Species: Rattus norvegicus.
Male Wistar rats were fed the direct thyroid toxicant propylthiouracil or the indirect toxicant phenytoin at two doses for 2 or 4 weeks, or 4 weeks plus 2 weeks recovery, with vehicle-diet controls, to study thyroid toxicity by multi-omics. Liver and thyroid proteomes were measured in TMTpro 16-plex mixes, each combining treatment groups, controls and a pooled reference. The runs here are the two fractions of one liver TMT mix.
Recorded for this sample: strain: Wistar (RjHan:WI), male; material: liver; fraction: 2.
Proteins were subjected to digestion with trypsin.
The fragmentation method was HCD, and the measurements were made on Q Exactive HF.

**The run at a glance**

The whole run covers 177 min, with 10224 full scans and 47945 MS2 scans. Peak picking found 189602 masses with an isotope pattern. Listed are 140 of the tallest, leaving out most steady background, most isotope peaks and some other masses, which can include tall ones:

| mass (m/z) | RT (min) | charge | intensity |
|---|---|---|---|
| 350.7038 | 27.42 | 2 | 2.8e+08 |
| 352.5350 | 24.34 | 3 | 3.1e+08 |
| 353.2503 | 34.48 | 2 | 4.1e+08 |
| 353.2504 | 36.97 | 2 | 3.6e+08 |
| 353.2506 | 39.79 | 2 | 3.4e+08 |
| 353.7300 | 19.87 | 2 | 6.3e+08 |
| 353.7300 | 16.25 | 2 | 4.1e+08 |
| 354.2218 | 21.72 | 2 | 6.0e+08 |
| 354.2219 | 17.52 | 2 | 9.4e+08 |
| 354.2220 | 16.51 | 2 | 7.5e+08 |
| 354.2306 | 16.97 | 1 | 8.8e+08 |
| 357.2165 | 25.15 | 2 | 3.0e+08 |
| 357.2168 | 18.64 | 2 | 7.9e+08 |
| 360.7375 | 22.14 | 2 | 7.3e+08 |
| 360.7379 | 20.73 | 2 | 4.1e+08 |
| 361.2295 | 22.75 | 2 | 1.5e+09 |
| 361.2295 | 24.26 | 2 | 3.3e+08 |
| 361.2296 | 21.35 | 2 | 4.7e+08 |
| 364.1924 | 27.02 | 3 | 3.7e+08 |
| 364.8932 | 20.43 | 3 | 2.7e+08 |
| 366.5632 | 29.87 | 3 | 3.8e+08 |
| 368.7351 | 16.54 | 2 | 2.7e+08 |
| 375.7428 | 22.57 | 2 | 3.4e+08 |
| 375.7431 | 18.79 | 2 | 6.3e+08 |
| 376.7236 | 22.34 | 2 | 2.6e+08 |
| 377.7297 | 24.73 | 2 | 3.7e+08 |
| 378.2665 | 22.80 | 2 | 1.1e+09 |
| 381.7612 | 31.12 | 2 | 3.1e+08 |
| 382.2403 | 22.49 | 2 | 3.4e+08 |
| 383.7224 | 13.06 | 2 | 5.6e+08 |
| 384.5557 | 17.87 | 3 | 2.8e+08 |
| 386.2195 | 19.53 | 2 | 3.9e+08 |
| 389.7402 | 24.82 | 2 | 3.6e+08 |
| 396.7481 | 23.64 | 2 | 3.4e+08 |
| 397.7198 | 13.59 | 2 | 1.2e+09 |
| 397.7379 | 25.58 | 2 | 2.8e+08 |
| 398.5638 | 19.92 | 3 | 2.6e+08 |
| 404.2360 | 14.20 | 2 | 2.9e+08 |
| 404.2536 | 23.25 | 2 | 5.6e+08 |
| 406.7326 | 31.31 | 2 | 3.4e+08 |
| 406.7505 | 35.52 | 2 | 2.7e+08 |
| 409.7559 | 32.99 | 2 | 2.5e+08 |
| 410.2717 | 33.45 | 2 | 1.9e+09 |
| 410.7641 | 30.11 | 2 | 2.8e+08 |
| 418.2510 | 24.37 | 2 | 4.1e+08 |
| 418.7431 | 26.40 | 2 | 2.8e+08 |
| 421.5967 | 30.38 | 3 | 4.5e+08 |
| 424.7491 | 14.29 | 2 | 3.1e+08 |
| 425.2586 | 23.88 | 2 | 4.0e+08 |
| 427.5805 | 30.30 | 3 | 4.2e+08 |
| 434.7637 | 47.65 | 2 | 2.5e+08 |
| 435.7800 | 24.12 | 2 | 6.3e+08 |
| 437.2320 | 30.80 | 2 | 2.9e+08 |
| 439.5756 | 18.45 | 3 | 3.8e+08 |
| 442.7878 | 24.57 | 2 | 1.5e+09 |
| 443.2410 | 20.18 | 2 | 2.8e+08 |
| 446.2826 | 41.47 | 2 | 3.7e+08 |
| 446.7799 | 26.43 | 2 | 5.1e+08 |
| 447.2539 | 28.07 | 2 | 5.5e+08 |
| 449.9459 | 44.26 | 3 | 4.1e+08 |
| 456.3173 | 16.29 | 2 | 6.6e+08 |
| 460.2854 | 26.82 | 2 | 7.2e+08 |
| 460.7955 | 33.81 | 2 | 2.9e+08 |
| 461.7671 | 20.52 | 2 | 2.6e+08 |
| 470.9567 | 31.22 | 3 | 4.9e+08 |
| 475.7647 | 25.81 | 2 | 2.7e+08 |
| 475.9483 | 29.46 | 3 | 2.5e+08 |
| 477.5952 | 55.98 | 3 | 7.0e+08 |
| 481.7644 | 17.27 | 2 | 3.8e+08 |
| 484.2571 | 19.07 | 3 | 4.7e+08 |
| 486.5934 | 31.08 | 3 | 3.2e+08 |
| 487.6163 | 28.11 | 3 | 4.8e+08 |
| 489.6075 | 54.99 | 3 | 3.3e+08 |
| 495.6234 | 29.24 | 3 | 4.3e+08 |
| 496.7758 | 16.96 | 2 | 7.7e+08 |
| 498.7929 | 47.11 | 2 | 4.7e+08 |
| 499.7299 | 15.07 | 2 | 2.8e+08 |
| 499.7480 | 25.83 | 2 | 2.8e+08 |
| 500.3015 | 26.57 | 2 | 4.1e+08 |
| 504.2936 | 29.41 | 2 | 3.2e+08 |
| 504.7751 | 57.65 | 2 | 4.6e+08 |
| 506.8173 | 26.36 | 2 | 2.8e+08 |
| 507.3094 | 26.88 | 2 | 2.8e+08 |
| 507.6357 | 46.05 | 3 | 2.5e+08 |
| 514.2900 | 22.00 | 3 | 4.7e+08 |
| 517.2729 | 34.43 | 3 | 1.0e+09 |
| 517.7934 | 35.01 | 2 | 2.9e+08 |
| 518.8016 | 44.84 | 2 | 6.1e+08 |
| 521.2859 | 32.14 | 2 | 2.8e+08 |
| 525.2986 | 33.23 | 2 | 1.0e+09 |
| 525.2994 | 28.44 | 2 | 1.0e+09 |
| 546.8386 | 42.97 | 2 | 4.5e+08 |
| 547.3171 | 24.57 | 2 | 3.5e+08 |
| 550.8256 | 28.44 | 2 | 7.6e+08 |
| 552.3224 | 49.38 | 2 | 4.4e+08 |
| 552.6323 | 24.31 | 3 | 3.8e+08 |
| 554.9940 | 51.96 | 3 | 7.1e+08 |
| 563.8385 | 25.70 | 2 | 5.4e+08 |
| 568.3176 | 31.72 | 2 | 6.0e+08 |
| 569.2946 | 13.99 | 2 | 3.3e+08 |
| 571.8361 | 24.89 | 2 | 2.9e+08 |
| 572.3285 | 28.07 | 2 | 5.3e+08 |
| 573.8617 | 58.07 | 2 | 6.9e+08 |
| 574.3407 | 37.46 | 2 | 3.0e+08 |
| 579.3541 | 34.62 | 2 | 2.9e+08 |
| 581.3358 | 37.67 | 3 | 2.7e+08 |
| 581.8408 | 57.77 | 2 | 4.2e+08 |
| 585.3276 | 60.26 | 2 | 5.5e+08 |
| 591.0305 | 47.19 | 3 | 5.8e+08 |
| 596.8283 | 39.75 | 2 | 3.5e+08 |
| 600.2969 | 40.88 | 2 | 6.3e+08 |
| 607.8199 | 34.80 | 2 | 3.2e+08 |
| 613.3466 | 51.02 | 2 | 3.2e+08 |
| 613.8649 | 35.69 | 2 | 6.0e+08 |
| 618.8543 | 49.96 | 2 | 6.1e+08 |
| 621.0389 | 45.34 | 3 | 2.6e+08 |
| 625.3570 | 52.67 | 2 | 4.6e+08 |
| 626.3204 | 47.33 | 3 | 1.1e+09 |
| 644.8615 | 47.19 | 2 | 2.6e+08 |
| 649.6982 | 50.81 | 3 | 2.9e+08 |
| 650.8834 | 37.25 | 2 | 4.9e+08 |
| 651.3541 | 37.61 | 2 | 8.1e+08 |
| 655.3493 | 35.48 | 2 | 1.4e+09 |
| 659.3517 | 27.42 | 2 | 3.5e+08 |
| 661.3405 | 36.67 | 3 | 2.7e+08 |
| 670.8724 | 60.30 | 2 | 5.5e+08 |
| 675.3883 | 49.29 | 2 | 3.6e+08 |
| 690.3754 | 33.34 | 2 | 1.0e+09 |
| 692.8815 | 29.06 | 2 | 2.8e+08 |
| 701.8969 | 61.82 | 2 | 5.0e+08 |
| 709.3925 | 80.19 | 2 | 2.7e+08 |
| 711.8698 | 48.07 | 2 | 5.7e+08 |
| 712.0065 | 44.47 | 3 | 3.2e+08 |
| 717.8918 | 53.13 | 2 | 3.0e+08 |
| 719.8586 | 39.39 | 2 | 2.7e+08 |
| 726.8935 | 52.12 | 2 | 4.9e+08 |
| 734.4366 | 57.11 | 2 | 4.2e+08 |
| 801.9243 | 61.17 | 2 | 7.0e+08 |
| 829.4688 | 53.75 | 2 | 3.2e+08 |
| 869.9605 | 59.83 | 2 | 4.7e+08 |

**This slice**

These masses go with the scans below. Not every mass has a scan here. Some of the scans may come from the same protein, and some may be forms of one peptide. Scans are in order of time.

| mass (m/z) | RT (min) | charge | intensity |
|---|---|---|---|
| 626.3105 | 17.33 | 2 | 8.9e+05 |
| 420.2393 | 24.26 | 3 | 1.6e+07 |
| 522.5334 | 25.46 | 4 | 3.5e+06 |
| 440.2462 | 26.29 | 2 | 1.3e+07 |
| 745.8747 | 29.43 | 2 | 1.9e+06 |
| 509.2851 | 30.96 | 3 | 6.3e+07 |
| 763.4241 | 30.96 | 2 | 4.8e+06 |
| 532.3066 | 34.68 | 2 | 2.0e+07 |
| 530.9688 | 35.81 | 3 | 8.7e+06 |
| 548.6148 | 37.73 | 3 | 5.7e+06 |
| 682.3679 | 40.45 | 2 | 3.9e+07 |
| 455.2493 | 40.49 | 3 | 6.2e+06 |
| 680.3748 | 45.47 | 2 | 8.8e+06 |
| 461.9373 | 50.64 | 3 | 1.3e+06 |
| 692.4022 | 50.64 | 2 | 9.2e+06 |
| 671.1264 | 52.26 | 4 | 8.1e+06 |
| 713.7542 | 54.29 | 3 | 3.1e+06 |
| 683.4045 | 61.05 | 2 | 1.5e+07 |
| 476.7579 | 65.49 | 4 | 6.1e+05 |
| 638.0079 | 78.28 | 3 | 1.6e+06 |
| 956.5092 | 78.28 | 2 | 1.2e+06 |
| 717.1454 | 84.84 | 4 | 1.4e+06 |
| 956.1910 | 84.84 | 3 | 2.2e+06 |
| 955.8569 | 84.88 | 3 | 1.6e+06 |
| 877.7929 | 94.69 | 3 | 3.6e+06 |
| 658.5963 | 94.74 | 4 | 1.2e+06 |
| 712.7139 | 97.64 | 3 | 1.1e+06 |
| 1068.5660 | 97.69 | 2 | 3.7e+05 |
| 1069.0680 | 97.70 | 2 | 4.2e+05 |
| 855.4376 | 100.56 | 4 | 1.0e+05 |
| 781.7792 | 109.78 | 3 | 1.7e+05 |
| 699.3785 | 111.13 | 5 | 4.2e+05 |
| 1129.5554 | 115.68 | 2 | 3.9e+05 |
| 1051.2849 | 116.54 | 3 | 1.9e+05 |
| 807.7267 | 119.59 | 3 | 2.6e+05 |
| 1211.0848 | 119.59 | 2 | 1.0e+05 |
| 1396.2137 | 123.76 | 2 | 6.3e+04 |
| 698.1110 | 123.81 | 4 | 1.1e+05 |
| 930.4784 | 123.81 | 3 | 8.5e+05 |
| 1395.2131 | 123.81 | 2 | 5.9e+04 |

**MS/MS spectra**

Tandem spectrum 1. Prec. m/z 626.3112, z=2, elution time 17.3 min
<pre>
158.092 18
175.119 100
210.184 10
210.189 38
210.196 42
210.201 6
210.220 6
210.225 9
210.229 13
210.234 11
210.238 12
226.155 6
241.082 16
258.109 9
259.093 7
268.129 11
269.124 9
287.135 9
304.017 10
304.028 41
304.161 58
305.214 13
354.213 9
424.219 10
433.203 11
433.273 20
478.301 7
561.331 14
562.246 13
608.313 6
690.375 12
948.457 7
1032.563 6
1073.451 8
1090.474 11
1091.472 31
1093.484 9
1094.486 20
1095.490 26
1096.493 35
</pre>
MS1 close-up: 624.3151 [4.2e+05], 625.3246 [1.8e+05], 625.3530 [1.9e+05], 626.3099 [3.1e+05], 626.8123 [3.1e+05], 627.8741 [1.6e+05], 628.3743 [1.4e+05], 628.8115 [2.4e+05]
Shortlist:
1) (tmtpro)-QQEEEER, 99%
Fragment assignments: 158.092 is y1-NH3; 175.119 is y1; 287.135 is y2-NH3; 304.161 is y2; 305.214 is whole tag; 433.203 is y3; 433.273 is b1; 561.331 is b2; 562.246 is y4; 690.375 is b3; 948.457 is b5

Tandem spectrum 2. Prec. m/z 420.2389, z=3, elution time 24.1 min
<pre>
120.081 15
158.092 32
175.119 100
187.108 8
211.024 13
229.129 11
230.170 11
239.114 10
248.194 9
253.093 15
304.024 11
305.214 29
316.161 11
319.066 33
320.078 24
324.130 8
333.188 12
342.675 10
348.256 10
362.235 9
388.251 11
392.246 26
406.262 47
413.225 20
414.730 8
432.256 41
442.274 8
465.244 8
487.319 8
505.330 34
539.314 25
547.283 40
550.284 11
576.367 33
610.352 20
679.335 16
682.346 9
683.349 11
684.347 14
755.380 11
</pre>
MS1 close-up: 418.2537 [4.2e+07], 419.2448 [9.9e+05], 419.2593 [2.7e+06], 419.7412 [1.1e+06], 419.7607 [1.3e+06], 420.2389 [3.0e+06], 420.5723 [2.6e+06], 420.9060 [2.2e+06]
Shortlist:
1) (tmtpro)-SFAVHTHR, 99%
Fragment assignments: 120.081 is imm. F; 158.092 is y1-NH3; 175.119 is y1; 305.214 is whole tag; 392.246 is b1; 413.225 is y3; 539.314 is b2; 550.284 is y4; 610.352 is b3

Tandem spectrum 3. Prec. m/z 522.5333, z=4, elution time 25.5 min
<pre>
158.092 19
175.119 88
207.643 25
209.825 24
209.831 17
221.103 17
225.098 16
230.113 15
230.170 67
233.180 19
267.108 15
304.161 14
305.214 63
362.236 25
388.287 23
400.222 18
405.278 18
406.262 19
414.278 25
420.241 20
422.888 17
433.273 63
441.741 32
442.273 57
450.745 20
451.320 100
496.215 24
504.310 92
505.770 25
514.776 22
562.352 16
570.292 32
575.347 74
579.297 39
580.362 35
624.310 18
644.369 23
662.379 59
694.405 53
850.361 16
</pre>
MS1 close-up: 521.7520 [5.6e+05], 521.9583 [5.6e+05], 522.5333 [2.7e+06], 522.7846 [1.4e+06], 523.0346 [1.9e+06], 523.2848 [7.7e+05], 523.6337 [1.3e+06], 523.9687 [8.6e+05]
Shortlist:
1) (tmtpro)-GAAASHTQEHVNEK(tmtpro), 99%
Fragment assignments: 225.098 is int SH; 230.113 is int TQ; 267.108 is int EH; 305.214 is whole tag; 362.236 is b1; 400.222 is b6++; 405.278 is a2; 433.273 is b2; 441.741 is b7-H2O++; 450.745 is b7++; 451.320 is y1; 496.215 is int HTQE; 504.310 is b3; 505.770 is b8-H2O++; 514.776 is b8++; 562.352 is y2-H2O; 570.292 is b9-H2O++; 575.347 is b4; 579.297 is b9++; 580.362 is y2; 644.369 is b5-H2O; 662.379 is b5; 694.405 is y3

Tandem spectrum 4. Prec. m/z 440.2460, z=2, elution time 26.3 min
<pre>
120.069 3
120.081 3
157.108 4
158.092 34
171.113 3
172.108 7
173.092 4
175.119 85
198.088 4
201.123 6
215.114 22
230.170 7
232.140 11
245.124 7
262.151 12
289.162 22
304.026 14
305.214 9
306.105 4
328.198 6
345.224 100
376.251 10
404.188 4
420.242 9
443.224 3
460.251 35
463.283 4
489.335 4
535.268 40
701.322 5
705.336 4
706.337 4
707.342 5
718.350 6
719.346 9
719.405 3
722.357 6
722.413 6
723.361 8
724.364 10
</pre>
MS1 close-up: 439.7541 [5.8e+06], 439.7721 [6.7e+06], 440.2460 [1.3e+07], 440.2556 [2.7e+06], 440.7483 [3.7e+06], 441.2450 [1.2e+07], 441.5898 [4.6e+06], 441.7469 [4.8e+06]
Shortlist: no reliable match

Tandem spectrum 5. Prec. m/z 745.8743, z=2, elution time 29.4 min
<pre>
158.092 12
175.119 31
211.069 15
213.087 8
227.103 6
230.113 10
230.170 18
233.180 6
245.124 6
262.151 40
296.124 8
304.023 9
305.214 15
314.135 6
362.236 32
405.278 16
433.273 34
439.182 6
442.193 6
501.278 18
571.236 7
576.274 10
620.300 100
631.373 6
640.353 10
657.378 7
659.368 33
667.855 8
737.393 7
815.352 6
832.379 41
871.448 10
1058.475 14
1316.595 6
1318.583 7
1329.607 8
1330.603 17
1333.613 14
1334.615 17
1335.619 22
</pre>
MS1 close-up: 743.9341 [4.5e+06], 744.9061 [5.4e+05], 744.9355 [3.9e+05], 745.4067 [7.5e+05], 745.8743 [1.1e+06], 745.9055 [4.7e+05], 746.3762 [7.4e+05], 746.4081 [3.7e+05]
Shortlist:
1) (tmtpro)-GAPEPDTQESR, 99%
Fragment assignments: 158.092 is y1-NH3; 175.119 is y1; 213.087 is int PD; 227.103 is int PE; 230.113 is int TQ; 245.124 is y2-NH3; 262.151 is y2; 296.124 is int PDT-H2O; 305.214 is whole tag; 314.135 is int PDT; 362.236 is b1; 405.278 is a2; 433.273 is b2; 439.182 is int PEPD; 442.193 is int PDTQ; 571.236 is int PDTQE; 620.300 is y5; 631.373 is a4; 659.368 is b4; 815.352 is y7-NH3; 832.379 is y7; 871.448 is b6; 1058.475 is y9

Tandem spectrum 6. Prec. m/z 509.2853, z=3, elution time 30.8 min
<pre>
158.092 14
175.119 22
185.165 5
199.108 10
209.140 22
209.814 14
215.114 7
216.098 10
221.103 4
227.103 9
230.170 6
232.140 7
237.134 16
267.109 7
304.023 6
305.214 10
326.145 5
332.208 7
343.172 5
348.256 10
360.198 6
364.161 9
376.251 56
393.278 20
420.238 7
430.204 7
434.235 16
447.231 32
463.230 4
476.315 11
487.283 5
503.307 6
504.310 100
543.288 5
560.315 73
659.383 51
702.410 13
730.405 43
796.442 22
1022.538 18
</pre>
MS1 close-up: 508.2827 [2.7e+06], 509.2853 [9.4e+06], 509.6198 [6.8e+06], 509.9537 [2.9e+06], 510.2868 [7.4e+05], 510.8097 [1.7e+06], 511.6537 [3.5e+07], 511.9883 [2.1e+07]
Shortlist:
1) (tmtpro)-AQPEHVISQGR, 99%
Fragment assignments: 158.092 is y1-NH3; 175.119 is y1; 199.108 is int PE-CO; 209.140 is int HV-CO; 215.114 is y2-NH3; 216.098 is int SQ; 227.103 is int PE; 232.140 is y2; 237.134 is int HV; 267.109 is int EH; 305.214 is whole tag; 343.172 is y3-NH3; 348.256 is a1; 360.198 is y3; 364.161 is int PEH; 376.251 is b1; 430.204 is y4-NH3; 434.235 is b5++; 447.231 is y4; 463.230 is int PEHV; 476.315 is a2; 487.283 is b2-NH3; 504.310 is b2; 543.288 is y5-NH3; 560.315 is y5; 659.383 is y6; 702.410 is a4; 730.405 is b4; 796.442 is y7; 1022.538 is y9

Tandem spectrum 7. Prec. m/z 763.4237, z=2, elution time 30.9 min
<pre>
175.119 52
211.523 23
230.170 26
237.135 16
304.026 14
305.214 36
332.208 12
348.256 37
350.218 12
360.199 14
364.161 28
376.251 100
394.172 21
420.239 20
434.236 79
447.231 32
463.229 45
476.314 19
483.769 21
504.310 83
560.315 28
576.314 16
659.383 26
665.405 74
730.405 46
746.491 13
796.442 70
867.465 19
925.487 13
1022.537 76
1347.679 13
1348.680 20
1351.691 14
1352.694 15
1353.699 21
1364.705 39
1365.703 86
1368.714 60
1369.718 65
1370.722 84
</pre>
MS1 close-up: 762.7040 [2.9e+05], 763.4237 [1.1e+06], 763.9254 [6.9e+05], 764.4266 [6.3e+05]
Same neutral mass as scan 6, in a different charge state and at about the same time. Shared peaks include that scan's b5++, y1, y3, y4, y5, y6, y7 and y9.
Shortlist:
1) (tmtpro)-AQPEHVISQGR, 99%
Fragment assignments: 175.119 is y1; 237.135 is int HV; 305.214 is whole tag; 348.256 is a1; 350.218 is int HVI; 360.199 is y3; 364.161 is int PEH; 376.251 is b1; 434.236 is b5++; 447.231 is y4; 463.229 is int PEHV; 476.314 is a2; 483.769 is b6++; 504.310 is b2; 560.315 is y5; 576.314 is int PEHVI; 659.383 is y6; 730.405 is b4; 796.442 is y7; 867.465 is b5; 925.487 is y8; 1022.537 is y9

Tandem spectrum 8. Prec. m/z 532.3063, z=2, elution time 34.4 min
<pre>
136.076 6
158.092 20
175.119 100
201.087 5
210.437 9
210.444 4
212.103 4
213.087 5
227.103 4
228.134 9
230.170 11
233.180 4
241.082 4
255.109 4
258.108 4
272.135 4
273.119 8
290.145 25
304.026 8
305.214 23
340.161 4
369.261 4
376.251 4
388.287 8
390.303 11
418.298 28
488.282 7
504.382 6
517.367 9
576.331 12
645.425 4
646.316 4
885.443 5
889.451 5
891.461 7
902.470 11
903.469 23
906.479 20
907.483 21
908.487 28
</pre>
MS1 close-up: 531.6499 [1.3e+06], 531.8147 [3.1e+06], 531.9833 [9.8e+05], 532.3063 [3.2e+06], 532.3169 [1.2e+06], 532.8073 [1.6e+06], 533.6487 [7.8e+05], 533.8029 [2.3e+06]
Shortlist:
1) (tmtpro)-AAEIAER, 85%
Fragment assignments: 158.092 is y1-NH3; 175.119 is y1; 305.214 is whole tag; 376.251 is b1; 488.282 is y4; 576.331 is b3

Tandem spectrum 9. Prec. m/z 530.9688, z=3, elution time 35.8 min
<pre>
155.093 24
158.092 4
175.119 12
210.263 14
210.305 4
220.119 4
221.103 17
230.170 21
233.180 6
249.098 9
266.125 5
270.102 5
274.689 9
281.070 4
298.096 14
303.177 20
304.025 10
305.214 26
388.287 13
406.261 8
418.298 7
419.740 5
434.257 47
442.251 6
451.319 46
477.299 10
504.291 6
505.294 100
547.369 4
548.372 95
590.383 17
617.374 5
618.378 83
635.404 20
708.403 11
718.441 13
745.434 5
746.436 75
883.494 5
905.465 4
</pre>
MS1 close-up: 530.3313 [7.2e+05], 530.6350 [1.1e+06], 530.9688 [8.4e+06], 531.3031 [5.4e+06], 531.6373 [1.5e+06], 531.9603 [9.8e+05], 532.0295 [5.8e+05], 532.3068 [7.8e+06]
Shortlist:
1) (tmtpro)-EALQHC(cam)PK(tmtpro), 99%
Fragment assignments: 266.125 is int QH; 270.102 is int HC(cam)-CO; 274.689 is y2++; 298.096 is int HC(cam); 305.214 is whole tag; 406.261 is a1; 434.257 is b1; 442.251 is b5++; 451.319 is y1; 477.299 is a2; 505.294 is b2; 548.372 is y2; 590.383 is a3; 618.378 is b3; 708.403 is y3; 718.441 is a4; 746.436 is b4; 883.494 is b5

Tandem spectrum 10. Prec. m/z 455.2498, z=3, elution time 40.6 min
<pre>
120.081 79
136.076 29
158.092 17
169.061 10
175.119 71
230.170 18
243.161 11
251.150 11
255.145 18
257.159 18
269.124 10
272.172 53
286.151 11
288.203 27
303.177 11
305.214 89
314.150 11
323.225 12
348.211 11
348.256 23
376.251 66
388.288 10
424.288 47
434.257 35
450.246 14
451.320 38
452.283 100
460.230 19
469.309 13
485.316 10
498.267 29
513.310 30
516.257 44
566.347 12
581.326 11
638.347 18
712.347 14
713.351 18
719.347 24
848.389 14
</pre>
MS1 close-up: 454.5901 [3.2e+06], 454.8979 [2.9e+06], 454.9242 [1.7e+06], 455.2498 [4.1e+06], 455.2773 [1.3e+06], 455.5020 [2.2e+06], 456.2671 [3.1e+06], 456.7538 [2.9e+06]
Shortlist:
1) (tmtpro)-FQGTQPEPR, 90%
Fragment assignments: 120.081 is imm. F; 158.092 is y1-NH3; 175.119 is y1; 255.145 is y2-NH3; 272.172 is y2; 305.214 is whole tag; 424.288 is a1; 452.283 is b1; 498.267 is y4

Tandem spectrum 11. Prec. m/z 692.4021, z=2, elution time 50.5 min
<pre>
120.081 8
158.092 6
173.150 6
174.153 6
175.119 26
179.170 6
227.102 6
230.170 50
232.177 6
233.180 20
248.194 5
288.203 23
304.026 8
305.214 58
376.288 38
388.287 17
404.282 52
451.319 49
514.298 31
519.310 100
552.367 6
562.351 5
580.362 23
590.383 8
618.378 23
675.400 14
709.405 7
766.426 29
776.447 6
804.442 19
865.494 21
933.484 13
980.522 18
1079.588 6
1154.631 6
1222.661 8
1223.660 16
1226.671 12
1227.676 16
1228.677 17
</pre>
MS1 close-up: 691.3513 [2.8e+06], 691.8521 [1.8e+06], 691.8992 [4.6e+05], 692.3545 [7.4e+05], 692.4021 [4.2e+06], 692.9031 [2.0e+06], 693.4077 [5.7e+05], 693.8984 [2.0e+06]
Shortlist:
1) (tmtpro)-VDVGEEK(tmtpro), 99%
Fragment assignments: 305.214 is whole tag; 376.288 is a1; 404.282 is b1; 451.319 is y1; 519.310 is b2; 562.351 is y2-H2O; 580.362 is y2; 590.383 is a3; 618.378 is b3; 675.400 is b4; 709.405 is y3; 766.426 is y4; 776.447 is a5; 804.442 is b5; 865.494 is y5; 933.484 is b6; 980.522 is y6

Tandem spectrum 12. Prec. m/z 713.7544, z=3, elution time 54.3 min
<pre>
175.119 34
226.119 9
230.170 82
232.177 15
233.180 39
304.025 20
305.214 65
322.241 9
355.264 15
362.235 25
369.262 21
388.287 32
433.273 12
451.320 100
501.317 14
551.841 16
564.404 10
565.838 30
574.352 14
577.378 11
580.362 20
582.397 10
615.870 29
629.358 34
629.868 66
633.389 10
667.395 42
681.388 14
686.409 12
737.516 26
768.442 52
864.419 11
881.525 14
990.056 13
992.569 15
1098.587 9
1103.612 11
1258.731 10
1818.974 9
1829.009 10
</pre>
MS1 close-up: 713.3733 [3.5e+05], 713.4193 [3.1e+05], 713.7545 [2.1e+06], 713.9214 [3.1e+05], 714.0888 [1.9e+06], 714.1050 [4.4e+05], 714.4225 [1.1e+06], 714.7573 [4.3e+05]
Shortlist:
1) (tmtpro)-K(tmtpro)YTEQITSEK(tmtpro), 99%
Fragment assignments: 305.214 is whole tag; 369.262 is b1++; 451.320 is y1; 501.317 is b3++; 565.838 is b4++; 580.362 is y2; 629.868 is b5++; 667.395 is y3; 686.409 is b6++; 737.516 is b1; 768.442 is y4; 881.525 is y5; 1258.731 is b5

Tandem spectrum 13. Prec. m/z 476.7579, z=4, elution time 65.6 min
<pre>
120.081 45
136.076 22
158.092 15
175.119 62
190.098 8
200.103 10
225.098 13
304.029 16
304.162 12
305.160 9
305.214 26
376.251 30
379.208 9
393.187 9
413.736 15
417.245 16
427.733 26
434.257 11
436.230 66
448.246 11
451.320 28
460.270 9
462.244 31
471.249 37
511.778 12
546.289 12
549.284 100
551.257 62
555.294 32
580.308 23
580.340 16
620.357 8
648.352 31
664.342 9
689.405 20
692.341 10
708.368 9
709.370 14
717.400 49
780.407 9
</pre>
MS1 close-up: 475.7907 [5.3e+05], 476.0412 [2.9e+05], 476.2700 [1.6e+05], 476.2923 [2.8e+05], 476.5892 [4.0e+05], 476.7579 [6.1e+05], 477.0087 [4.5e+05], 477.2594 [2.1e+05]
Shortlist:
1) (tmtpro)-AFGHHSVSLLDGGFR, 99%
Fragment assignments: 120.081 is imm. F; 158.092 is y1-NH3; 175.119 is y1; 225.098 is int HS; 305.160 is y2-NH3; 305.214 is whole tag; 376.251 is b1; 379.208 is y3; 427.733 is b5++; 436.230 is y4; 462.244 is b6-H2O++; 471.249 is b6++; 511.778 is b7-H2O++; 551.257 is y5; 555.294 is b8-H2O++; 580.340 is b3; 664.342 is y6; 689.405 is a4; 717.400 is b4

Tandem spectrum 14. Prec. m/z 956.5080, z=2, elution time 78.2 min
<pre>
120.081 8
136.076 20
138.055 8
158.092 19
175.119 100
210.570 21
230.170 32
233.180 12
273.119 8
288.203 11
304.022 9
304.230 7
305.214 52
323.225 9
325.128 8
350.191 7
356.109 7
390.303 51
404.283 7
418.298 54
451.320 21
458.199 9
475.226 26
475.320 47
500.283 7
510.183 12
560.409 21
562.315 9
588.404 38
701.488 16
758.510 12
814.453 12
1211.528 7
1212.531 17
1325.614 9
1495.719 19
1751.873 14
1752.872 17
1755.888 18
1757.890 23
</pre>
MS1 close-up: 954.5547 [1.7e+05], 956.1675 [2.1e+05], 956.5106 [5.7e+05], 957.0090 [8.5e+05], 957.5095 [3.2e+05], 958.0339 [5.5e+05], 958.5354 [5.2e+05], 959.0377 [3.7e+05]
Shortlist:
1) (tmtpro)-IGLLGYNATTENADR, 99%
Fragment assignments: 136.076 is imm. Y; 158.092 is y1-NH3; 175.119 is y1; 273.119 is y2-NH3; 305.214 is whole tag; 390.303 is a1; 418.298 is b1; 458.199 is y4-NH3; 475.226 is y4; 475.320 is b2; 560.409 is a3; 588.404 is b3; 701.488 is b4; 758.510 is b5; 1211.528 is y11

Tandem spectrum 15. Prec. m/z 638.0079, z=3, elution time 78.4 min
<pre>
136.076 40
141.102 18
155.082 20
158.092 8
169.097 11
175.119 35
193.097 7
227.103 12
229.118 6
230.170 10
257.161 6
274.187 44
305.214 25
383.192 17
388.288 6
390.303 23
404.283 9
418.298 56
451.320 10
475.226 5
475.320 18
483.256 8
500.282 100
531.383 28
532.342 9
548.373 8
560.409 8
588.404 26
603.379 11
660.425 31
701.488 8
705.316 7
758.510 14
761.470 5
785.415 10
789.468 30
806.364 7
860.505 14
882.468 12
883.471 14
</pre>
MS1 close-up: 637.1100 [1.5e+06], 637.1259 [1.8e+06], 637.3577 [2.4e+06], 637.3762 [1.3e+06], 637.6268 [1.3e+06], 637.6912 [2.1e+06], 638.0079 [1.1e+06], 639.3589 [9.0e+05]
Same neutral mass as scan 14, in a different charge state and at about the same time. Recurring here: scan 14's b1, b2, b3, b4, b5, y1 and y4.
Shortlist:
1) (tmtpro)-IGLLGYNATTENADR, 99%
Fragment assignments: 136.076 is imm. Y; 158.092 is y1-NH3; 175.119 is y1; 305.214 is whole tag; 390.303 is a1; 418.298 is b1; 475.226 is y4; 475.320 is b2; 560.409 is a3; 588.404 is b3; 701.488 is b4; 705.316 is y6; 758.510 is b5; 806.364 is y7

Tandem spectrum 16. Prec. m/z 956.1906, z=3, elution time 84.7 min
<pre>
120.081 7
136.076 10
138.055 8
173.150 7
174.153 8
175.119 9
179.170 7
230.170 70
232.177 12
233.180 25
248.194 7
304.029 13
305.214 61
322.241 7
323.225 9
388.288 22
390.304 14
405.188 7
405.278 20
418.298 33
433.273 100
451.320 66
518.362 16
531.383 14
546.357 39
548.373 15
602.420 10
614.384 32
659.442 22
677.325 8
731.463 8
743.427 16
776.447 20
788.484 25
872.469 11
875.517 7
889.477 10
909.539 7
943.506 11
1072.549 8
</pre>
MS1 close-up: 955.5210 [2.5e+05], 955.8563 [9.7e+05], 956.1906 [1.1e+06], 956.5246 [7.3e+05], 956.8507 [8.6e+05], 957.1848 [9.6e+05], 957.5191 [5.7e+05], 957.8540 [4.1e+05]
Shortlist:
1) (tmtpro)-QILESEK(tmtpro)DLEEAEEYK(tmtpro) at M+1, 99%
Fragment assignments: 136.076 is imm. Y; 305.214 is whole tag; 405.278 is a1; 433.273 is b1; 451.320 is y1; 518.362 is a2; 546.357 is b2; 614.384 is y2; 659.442 is b3; 743.427 is y3; 776.447 is b8++; 788.484 is b4; 872.469 is y4; 875.517 is b5; 943.506 is y5; 1072.549 is y6

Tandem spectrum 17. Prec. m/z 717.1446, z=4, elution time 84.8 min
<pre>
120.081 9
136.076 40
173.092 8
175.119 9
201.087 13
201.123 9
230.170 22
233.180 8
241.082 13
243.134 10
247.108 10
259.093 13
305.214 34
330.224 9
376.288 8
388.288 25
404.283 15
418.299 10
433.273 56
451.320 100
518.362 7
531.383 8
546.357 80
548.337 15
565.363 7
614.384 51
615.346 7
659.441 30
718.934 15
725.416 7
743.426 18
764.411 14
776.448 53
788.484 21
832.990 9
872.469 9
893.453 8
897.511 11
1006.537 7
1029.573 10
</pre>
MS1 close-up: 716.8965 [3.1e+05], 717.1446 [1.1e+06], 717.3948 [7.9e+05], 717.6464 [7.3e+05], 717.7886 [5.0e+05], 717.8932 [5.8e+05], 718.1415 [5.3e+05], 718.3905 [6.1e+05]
Shortlist:
1) (tmtpro)-QILESEK(tmtpro)DLEEAEEYK(tmtpro), 99%
Fragment assignments: 136.076 is imm. Y; 173.092 is int EA-CO; 201.087 is int EA; 241.082 is int EE-H2O; 243.134 is int LE; 259.093 is int EE; 305.214 is whole tag; 433.273 is b1; 451.320 is y1; 518.362 is a2; 546.357 is b2; 548.337 is int K(tmtpro)D; 614.384 is y2; 659.441 is b3; 718.934 is b7++; 725.416 is y3-H2O; 743.426 is y3; 764.411 is int SEK(tmtpro)D; 776.448 is b8++; 788.484 is b4; 832.990 is b9++; 872.469 is y4; 897.511 is b10++

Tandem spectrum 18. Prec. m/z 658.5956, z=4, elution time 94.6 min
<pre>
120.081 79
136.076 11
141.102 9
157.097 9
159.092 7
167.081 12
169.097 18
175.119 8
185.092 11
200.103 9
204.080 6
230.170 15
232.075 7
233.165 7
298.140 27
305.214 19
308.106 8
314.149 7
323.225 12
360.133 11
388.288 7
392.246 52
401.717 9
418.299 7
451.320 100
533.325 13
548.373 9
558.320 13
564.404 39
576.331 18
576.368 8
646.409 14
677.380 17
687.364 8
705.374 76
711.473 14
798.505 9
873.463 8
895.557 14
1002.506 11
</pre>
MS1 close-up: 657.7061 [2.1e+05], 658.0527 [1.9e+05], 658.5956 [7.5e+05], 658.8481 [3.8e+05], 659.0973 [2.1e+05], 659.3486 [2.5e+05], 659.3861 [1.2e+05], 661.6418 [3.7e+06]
Shortlist:
1) (tmtpro)-SPSEPAEFC(cam)AQLDPSFIK(tmtpro), 99%
Fragment assignments: 120.081 is imm. F; 141.102 is int PA-CO; 157.097 is int PS-CO; 167.081 is int PS-H2O; 169.097 is int PA; 185.092 is int PS; 200.103 is int AQ; 204.080 is int C(cam)A-CO; 232.075 is int C(cam)A; 298.140 is int EPA; 305.214 is whole tag; 308.106 is int FC(cam); 360.133 is int C(cam)AQ; 392.246 is b1; 451.320 is y1; 558.320 is b3-H2O; 564.404 is y2; 576.331 is b3; 677.380 is a4; 687.364 is b4-H2O; 705.374 is b4; 711.473 is y3; 798.505 is y4; 873.463 is b6; 895.557 is y5; 1002.506 is b7

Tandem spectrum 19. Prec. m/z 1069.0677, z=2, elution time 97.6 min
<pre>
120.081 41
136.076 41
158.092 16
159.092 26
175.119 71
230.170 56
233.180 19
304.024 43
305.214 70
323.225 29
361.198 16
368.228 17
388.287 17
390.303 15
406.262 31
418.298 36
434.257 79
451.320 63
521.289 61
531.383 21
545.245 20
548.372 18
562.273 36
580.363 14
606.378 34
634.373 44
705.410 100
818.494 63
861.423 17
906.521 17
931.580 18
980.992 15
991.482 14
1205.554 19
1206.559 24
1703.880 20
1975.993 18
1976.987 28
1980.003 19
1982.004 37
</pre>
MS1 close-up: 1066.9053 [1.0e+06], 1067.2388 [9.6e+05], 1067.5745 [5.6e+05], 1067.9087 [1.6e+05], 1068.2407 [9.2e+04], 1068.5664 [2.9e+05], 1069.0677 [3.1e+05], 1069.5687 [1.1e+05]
Shortlist:
1) (tmtpro)-ESLALISEQGLENSWR at M+1, 99%
Fragment assignments: 158.092 is y1-NH3; 159.092 is imm. W; 175.119 is y1; 305.214 is whole tag; 361.198 is y2; 406.262 is a1; 434.257 is b1; 521.289 is b2; 545.245 is y4-NH3; 562.273 is y4; 606.378 is a3; 634.373 is b3; 705.410 is b4; 818.494 is b5; 861.423 is y7; 931.580 is b6; 1205.554 is y10; 1206.559 is y10 M+1

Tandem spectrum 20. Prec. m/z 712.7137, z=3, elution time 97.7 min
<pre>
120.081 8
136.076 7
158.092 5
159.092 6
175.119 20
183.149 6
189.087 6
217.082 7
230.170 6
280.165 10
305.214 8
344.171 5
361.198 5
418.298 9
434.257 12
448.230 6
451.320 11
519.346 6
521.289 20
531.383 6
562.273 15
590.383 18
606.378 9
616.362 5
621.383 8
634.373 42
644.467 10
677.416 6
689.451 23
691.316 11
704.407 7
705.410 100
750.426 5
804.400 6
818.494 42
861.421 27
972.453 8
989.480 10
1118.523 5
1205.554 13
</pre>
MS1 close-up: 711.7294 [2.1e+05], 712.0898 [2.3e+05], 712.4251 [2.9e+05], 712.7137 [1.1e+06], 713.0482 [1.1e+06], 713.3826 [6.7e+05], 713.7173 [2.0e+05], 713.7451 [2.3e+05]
Shortlist:
1) (tmtpro)-ESLALISEQGLENSWR, 99%
Fragment assignments: 158.092 is y1-NH3; 159.092 is imm. W; 175.119 is y1; 189.087 is int SE-CO; 217.082 is int SE; 305.214 is whole tag; 344.171 is y2-NH3; 361.198 is y2; 434.257 is b1; 448.230 is y3; 521.289 is b2; 562.273 is y4; 606.378 is a3; 616.362 is b3-H2O; 634.373 is b3; 677.416 is a4; 691.316 is y5; 705.410 is b4; 804.400 is y6; 818.494 is b5; 861.421 is y7; 972.453 is y8-NH3; 989.480 is y8; 1118.523 is y9; 1205.554 is y10
Another precursor seems to contribute: (tmtpro)-LTAVPLSALVDEPVHIR (3+, m/z 712.09): 519.346 is b2; 590.383 is b3; 621.383 is y5; 689.451 is b4; 750.426 is y6

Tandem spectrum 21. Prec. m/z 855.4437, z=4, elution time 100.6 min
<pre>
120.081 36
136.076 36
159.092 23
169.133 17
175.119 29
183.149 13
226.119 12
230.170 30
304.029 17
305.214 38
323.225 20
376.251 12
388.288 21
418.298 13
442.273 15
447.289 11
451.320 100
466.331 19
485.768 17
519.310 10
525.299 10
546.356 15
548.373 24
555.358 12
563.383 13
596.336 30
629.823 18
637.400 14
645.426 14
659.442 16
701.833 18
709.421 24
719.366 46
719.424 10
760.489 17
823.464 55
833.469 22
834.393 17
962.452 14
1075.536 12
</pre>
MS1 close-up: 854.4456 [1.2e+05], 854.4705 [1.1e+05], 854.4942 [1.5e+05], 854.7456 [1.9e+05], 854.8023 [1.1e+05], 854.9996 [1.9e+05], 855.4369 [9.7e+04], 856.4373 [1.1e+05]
Shortlist:
1) (tmtpro)-VDTVNHMADDLINSGHSDAATIAEWK(tmtpro), 90%
Fragment assignments: 159.092 is imm. W; 305.214 is whole tag; 451.320 is y1; 485.768 is b6++; 519.310 is b2; 637.400 is y2; 701.833 is b10++; 719.424 is b4; 833.469 is b5

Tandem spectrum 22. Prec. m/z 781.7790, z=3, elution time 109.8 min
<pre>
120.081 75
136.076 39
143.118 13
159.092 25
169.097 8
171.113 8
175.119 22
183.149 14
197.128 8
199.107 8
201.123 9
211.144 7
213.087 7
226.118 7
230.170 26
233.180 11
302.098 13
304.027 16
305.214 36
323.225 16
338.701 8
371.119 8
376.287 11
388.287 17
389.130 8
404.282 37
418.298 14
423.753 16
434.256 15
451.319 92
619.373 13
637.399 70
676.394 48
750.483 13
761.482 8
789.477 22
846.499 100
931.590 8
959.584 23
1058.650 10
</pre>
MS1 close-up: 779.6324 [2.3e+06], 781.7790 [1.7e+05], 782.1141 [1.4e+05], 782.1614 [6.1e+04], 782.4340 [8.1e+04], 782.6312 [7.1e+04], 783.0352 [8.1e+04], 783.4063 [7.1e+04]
Shortlist: no reliable match

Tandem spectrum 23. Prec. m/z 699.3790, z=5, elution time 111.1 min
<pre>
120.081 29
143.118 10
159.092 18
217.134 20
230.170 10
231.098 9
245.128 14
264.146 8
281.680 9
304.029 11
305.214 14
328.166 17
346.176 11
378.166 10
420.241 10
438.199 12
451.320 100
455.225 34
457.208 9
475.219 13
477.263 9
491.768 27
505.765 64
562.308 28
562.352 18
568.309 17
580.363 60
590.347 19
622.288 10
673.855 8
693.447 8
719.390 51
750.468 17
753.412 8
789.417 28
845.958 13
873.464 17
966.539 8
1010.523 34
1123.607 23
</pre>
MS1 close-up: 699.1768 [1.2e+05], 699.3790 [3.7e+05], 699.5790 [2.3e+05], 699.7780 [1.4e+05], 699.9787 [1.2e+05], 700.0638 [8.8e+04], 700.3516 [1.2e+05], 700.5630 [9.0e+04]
Shortlist:
1) (tmtpro)-DGIEPGHIPGSVNIPFTEFLTSEGLEK(tmtpro) at M+1, 99%
Fragment assignments: 120.081 is imm. F; 217.134 is int PF-CO; 231.098 is int TE; 245.128 is int PF; 281.680 is y2-H2O++; 305.214 is whole tag; 328.166 is int PFT-H2O; 346.176 is int PFT; 378.166 is int FTE; 420.241 is b1; 451.320 is y1; 455.225 is int PGSVN; 475.219 is int PFTE; 477.263 is b2; 505.765 is b7++; 562.308 is b8++; 562.352 is a3; 568.309 is int PGSVNI; 580.363 is y2; 590.347 is b3; 622.288 is int PFTEF; 673.855 is b11-H2O++; 693.447 is y3; 719.390 is b4; 750.468 is y4; 789.417 is b13++; 845.958 is b14++; 873.464 is b6; 966.539 is y6; 1010.523 is b7; 1123.607 is b8

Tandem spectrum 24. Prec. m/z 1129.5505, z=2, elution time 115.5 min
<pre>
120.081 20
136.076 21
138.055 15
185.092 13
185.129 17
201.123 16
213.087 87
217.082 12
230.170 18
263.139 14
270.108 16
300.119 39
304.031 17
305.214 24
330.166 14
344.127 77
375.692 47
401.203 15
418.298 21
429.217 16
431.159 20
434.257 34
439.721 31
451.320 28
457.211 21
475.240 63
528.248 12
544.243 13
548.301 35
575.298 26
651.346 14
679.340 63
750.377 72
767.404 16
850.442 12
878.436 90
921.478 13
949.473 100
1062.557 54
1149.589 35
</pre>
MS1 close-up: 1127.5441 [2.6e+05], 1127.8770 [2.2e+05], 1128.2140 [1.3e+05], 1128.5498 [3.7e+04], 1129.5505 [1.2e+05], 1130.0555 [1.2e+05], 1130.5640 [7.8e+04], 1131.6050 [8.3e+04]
Shortlist:
1) (tmtpro)-ENMAQALSPDMLATDLAY, 90%
Fragment assignments: 136.076 is imm. Y; 185.092 is int SP; 185.129 is int AL; 201.123 is int LS; 213.087 is int PD; 217.082 is int TD; 300.119 is int SPD; 305.214 is whole tag; 330.166 is int TDL; 344.127 is int PDM; 401.203 is int LATD; 431.159 is int SPDM; 434.257 is b1; 457.211 is int PDML; 528.248 is int PDMLA; 548.301 is b2; 651.346 is a3; 679.340 is b3; 750.377 is b4; 850.442 is a5; 878.436 is b5; 921.478 is a6; 949.473 is b6; 1062.557 is b7; 1149.589 is b8

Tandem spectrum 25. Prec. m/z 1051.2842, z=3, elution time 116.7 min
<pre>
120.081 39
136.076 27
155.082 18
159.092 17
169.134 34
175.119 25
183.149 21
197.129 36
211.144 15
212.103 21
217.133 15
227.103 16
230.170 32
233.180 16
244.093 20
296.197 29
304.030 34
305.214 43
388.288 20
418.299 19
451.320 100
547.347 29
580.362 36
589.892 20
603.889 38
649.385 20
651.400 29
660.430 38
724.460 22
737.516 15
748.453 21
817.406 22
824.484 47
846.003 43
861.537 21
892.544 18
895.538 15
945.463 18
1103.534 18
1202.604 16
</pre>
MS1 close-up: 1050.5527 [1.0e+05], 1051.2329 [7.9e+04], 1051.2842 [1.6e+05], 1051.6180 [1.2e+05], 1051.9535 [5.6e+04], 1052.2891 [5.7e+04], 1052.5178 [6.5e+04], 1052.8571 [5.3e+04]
Shortlist:
1) (tmtpro)-K(tmtpro)LENLLQGGEVEEVILQAEK(tmtpro), 99%
Fragment assignments: 244.093 is int GGE; 305.214 is whole tag; 451.320 is y1; 547.347 is b4++; 580.362 is y2; 603.889 is b5++; 651.400 is y3; 660.430 is b6++; 724.460 is b7++; 737.516 is b1; 846.003 is b10++; 892.544 is y5; 895.538 is b11++

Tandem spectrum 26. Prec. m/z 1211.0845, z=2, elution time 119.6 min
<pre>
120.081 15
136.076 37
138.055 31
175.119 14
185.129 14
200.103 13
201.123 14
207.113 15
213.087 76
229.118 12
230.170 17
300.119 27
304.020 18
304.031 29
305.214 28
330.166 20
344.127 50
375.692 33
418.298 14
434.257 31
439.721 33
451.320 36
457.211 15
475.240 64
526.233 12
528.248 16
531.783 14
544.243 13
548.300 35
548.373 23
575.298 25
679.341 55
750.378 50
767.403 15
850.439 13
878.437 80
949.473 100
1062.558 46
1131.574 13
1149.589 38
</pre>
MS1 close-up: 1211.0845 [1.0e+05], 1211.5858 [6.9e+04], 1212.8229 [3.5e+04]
Against scan 24, the neutral mass is about 163.07 Da heavier. The peaks in common include scan 24's b1, b2, b3, b4, b5, b6, b7 and b8.
Shortlist:
1) (tmtpro)-ENMAQALSPDMLATDLAYY, 90%
Fragment assignments: 136.076 is imm. Y; 185.129 is int AL; 200.103 is int AQ; 201.123 is int LS; 213.087 is int PD; 229.118 is int DL; 300.119 is int SPD; 305.214 is whole tag; 330.166 is int TDL; 344.127 is int PDM; 434.257 is b1; 457.211 is int PDML; 528.248 is int PDMLA; 548.300 is b2; 679.341 is b3; 750.378 is b4; 850.439 is a5; 878.437 is b5; 949.473 is b6; 1062.558 is b7; 1131.574 is b8-H2O; 1149.589 is b8

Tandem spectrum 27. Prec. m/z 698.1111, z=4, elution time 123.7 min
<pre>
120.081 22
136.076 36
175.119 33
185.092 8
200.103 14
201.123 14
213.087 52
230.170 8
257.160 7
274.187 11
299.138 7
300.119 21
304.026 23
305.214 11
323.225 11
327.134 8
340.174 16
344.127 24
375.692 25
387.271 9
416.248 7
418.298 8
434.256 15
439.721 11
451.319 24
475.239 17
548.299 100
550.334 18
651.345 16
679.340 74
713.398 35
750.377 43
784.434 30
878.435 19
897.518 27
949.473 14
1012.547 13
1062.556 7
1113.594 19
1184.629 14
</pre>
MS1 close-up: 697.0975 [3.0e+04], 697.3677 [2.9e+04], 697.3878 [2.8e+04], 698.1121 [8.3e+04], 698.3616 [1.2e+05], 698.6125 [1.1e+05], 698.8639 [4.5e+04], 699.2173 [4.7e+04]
Against scan 26, the neutral mass is about 368.26 Da heavier. Shared peaks include that scan's b1, b2, b3, b4, b5, b6 and b7.
Shortlist:
1) (tmtpro)-ENMAQALSPDMLATDLAYYLVR, 99%
Fragment assignments: 136.076 is imm. Y; 175.119 is y1; 185.092 is int SP; 200.103 is int AQ; 201.123 is int LS; 213.087 is int PD; 257.160 is y2-NH3; 274.187 is y2; 299.138 is int YY-CO; 300.119 is int SPD; 305.214 is whole tag; 327.134 is int YY; 344.127 is int PDM; 387.271 is y3; 434.256 is b1; 548.299 is b2; 550.334 is y4; 651.345 is a3; 679.340 is b3; 713.398 is y5; 750.377 is b4; 784.434 is y6; 878.435 is b5; 897.518 is y7; 949.473 is b6; 1012.547 is y8; 1062.556 is b7; 1113.594 is y9; 1184.629 is y10

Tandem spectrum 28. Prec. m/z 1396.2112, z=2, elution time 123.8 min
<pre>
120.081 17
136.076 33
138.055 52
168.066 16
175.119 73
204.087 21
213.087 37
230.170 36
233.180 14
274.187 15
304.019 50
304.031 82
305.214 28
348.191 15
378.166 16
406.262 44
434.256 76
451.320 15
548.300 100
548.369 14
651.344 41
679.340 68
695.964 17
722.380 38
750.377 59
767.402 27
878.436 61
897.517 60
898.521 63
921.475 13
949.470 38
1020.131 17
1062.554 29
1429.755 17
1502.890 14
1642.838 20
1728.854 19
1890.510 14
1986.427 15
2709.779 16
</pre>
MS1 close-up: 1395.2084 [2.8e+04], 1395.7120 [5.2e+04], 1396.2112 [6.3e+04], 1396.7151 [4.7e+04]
Shortlist:
1) (tmtpro)-ENMAQALSPDMLATDLAYYLVR at M+2, 90%
Fragment assignments: 136.076 is imm. Y; 175.119 is y1; 213.087 is int PD; 274.187 is y2; 305.214 is whole tag; 348.191 is int LAY; 406.262 is a1; 434.256 is b1; 548.300 is b2; 651.344 is a3; 679.340 is b3; 722.380 is a4; 750.377 is b4; 767.402 is y6-NH3; 878.436 is b5; 897.517 is y7; 898.521 is y7 M+1; 921.475 is a6; 949.470 is b6; 1062.554 is b7

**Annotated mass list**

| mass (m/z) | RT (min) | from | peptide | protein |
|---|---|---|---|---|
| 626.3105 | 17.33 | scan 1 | (tmtpro)-QQEEEER | Sptbn1 |
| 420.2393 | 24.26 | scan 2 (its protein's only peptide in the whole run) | (tmtpro)-SFAVHTHR | Aspartate dehydrogenase domain-containing protein (A6JAP0) (rests on one peptide) |
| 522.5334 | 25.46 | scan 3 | (tmtpro)-GAAASHTQEHVNEK(tmtpro) | Cast |
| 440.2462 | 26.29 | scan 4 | no label | - |
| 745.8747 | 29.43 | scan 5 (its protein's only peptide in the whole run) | (tmtpro)-GAPEPDTQESR | Sirt5 (rests on one peptide) |
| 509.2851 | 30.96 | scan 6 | (tmtpro)-AQPEHVISQGR | Mpst |
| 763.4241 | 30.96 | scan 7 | (tmtpro)-AQPEHVISQGR | Mpst |
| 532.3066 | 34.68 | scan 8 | (tmtpro)-AAEIAER | Agxt |
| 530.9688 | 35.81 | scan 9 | (tmtpro)-EALQHC(cam)PK(tmtpro) | Agxt |
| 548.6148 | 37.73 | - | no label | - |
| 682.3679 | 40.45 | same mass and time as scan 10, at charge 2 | (tmtpro)-FQGTQPEPR | Mpst |
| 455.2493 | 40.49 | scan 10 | (tmtpro)-FQGTQPEPR | Mpst |
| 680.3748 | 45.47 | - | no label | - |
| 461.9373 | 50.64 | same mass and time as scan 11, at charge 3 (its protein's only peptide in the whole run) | (tmtpro)-VDVGEEK(tmtpro) | Cstb (rests on one peptide) |
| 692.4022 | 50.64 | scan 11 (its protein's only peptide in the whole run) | (tmtpro)-VDVGEEK(tmtpro) | Cstb (rests on one peptide) |
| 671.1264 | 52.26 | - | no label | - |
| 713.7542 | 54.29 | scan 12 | (tmtpro)-K(tmtpro)YTEQITSEK(tmtpro) | Ndufa5 |
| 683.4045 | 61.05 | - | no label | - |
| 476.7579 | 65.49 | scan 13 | (tmtpro)-AFGHHSVSLLDGGFR | Mpst |
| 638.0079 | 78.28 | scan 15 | (tmtpro)-IGLLGYNATTENADR | Agxt |
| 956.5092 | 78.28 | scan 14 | (tmtpro)-IGLLGYNATTENADR | Agxt |
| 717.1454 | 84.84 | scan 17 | (tmtpro)-QILESEK(tmtpro)DLEEAEEYK(tmtpro) | Tbca |
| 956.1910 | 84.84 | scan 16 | (tmtpro)-QILESEK(tmtpro)DLEEAEEYK(tmtpro) at M+1 | Tbca |
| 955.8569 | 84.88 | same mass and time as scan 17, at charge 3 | (tmtpro)-QILESEK(tmtpro)DLEEAEEYK(tmtpro) | Tbca |
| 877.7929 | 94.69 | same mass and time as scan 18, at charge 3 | (tmtpro)-SPSEPAEFC(cam)AQLDPSFIK(tmtpro) | Mpst |
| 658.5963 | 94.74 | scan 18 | (tmtpro)-SPSEPAEFC(cam)AQLDPSFIK(tmtpro) | Mpst |
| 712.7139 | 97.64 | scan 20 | (tmtpro)-ESLALISEQGLENSWR | Agxt |
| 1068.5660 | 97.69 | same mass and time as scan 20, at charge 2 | (tmtpro)-ESLALISEQGLENSWR | Agxt |
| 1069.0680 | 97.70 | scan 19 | (tmtpro)-ESLALISEQGLENSWR at M+1 | Agxt |
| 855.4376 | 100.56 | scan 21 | (tmtpro)-VDTVNHMADDLINSGHSDAATIAEWK(tmtpro) | Sptbn1 |
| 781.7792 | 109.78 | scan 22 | no label | - |
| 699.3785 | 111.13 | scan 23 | (tmtpro)-DGIEPGHIPGSVNIPFTEFLTSEGLEK(tmtpro) at M+1 | Mpst |
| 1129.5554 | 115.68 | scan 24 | (tmtpro)-ENMAQALSPDMLATDLAY | Asl |
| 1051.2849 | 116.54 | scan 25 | (tmtpro)-K(tmtpro)LENLLQGGEVEEVILQAEK(tmtpro) | Ndufa5 |
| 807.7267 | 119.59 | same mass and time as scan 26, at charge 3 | (tmtpro)-ENMAQALSPDMLATDLAYY | Asl |
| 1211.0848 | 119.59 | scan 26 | (tmtpro)-ENMAQALSPDMLATDLAYY | Asl |
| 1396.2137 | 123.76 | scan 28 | (tmtpro)-ENMAQALSPDMLATDLAYYLVR at M+2 | Asl |
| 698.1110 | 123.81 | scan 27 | (tmtpro)-ENMAQALSPDMLATDLAYYLVR | Asl |
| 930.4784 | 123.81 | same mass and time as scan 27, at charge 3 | (tmtpro)-ENMAQALSPDMLATDLAYYLVR | Asl |
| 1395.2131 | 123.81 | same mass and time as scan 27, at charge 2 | (tmtpro)-ENMAQALSPDMLATDLAYYLVR | Asl |

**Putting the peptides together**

- Scans 1 and 21: 2 peptides of Spectrin beta chain (Sptbn1, A6JQC5). These scans cover residues 1755-1780 and 2090-2096 of its 2363 residues.
- Scans 6, 7, 10, 13, 18 and 23: 5 peptides of 3-mercaptopyruvate sulfurtransferase (Mpst, P97532). These scans cover residues 119-133, 147-164, 189-224 and 283-293 of its 297 residues.
- Scans 8, 9, 14, 15, 19 and 20: 4 peptides of Alanine--glyoxylate aminotransferase (Agxt, P09139). These scans cover residues 134-140, 296-311, 383-397 and 404-411 of its 414 residues.
- Scans 12 and 25: 2 peptides of NADH dehydrogenase [ubiquinone] 1 alpha subcomplex subunit 5 (Ndufa5, Q63362). These scans cover residues 46-55 and 67-86 of its 116 residues.
- Scans 24, 26, 27 and 28: 3 peptides of Argininosuccinate lyase (Asl, P20673). These scans cover residues 358-379 of its 461 residues.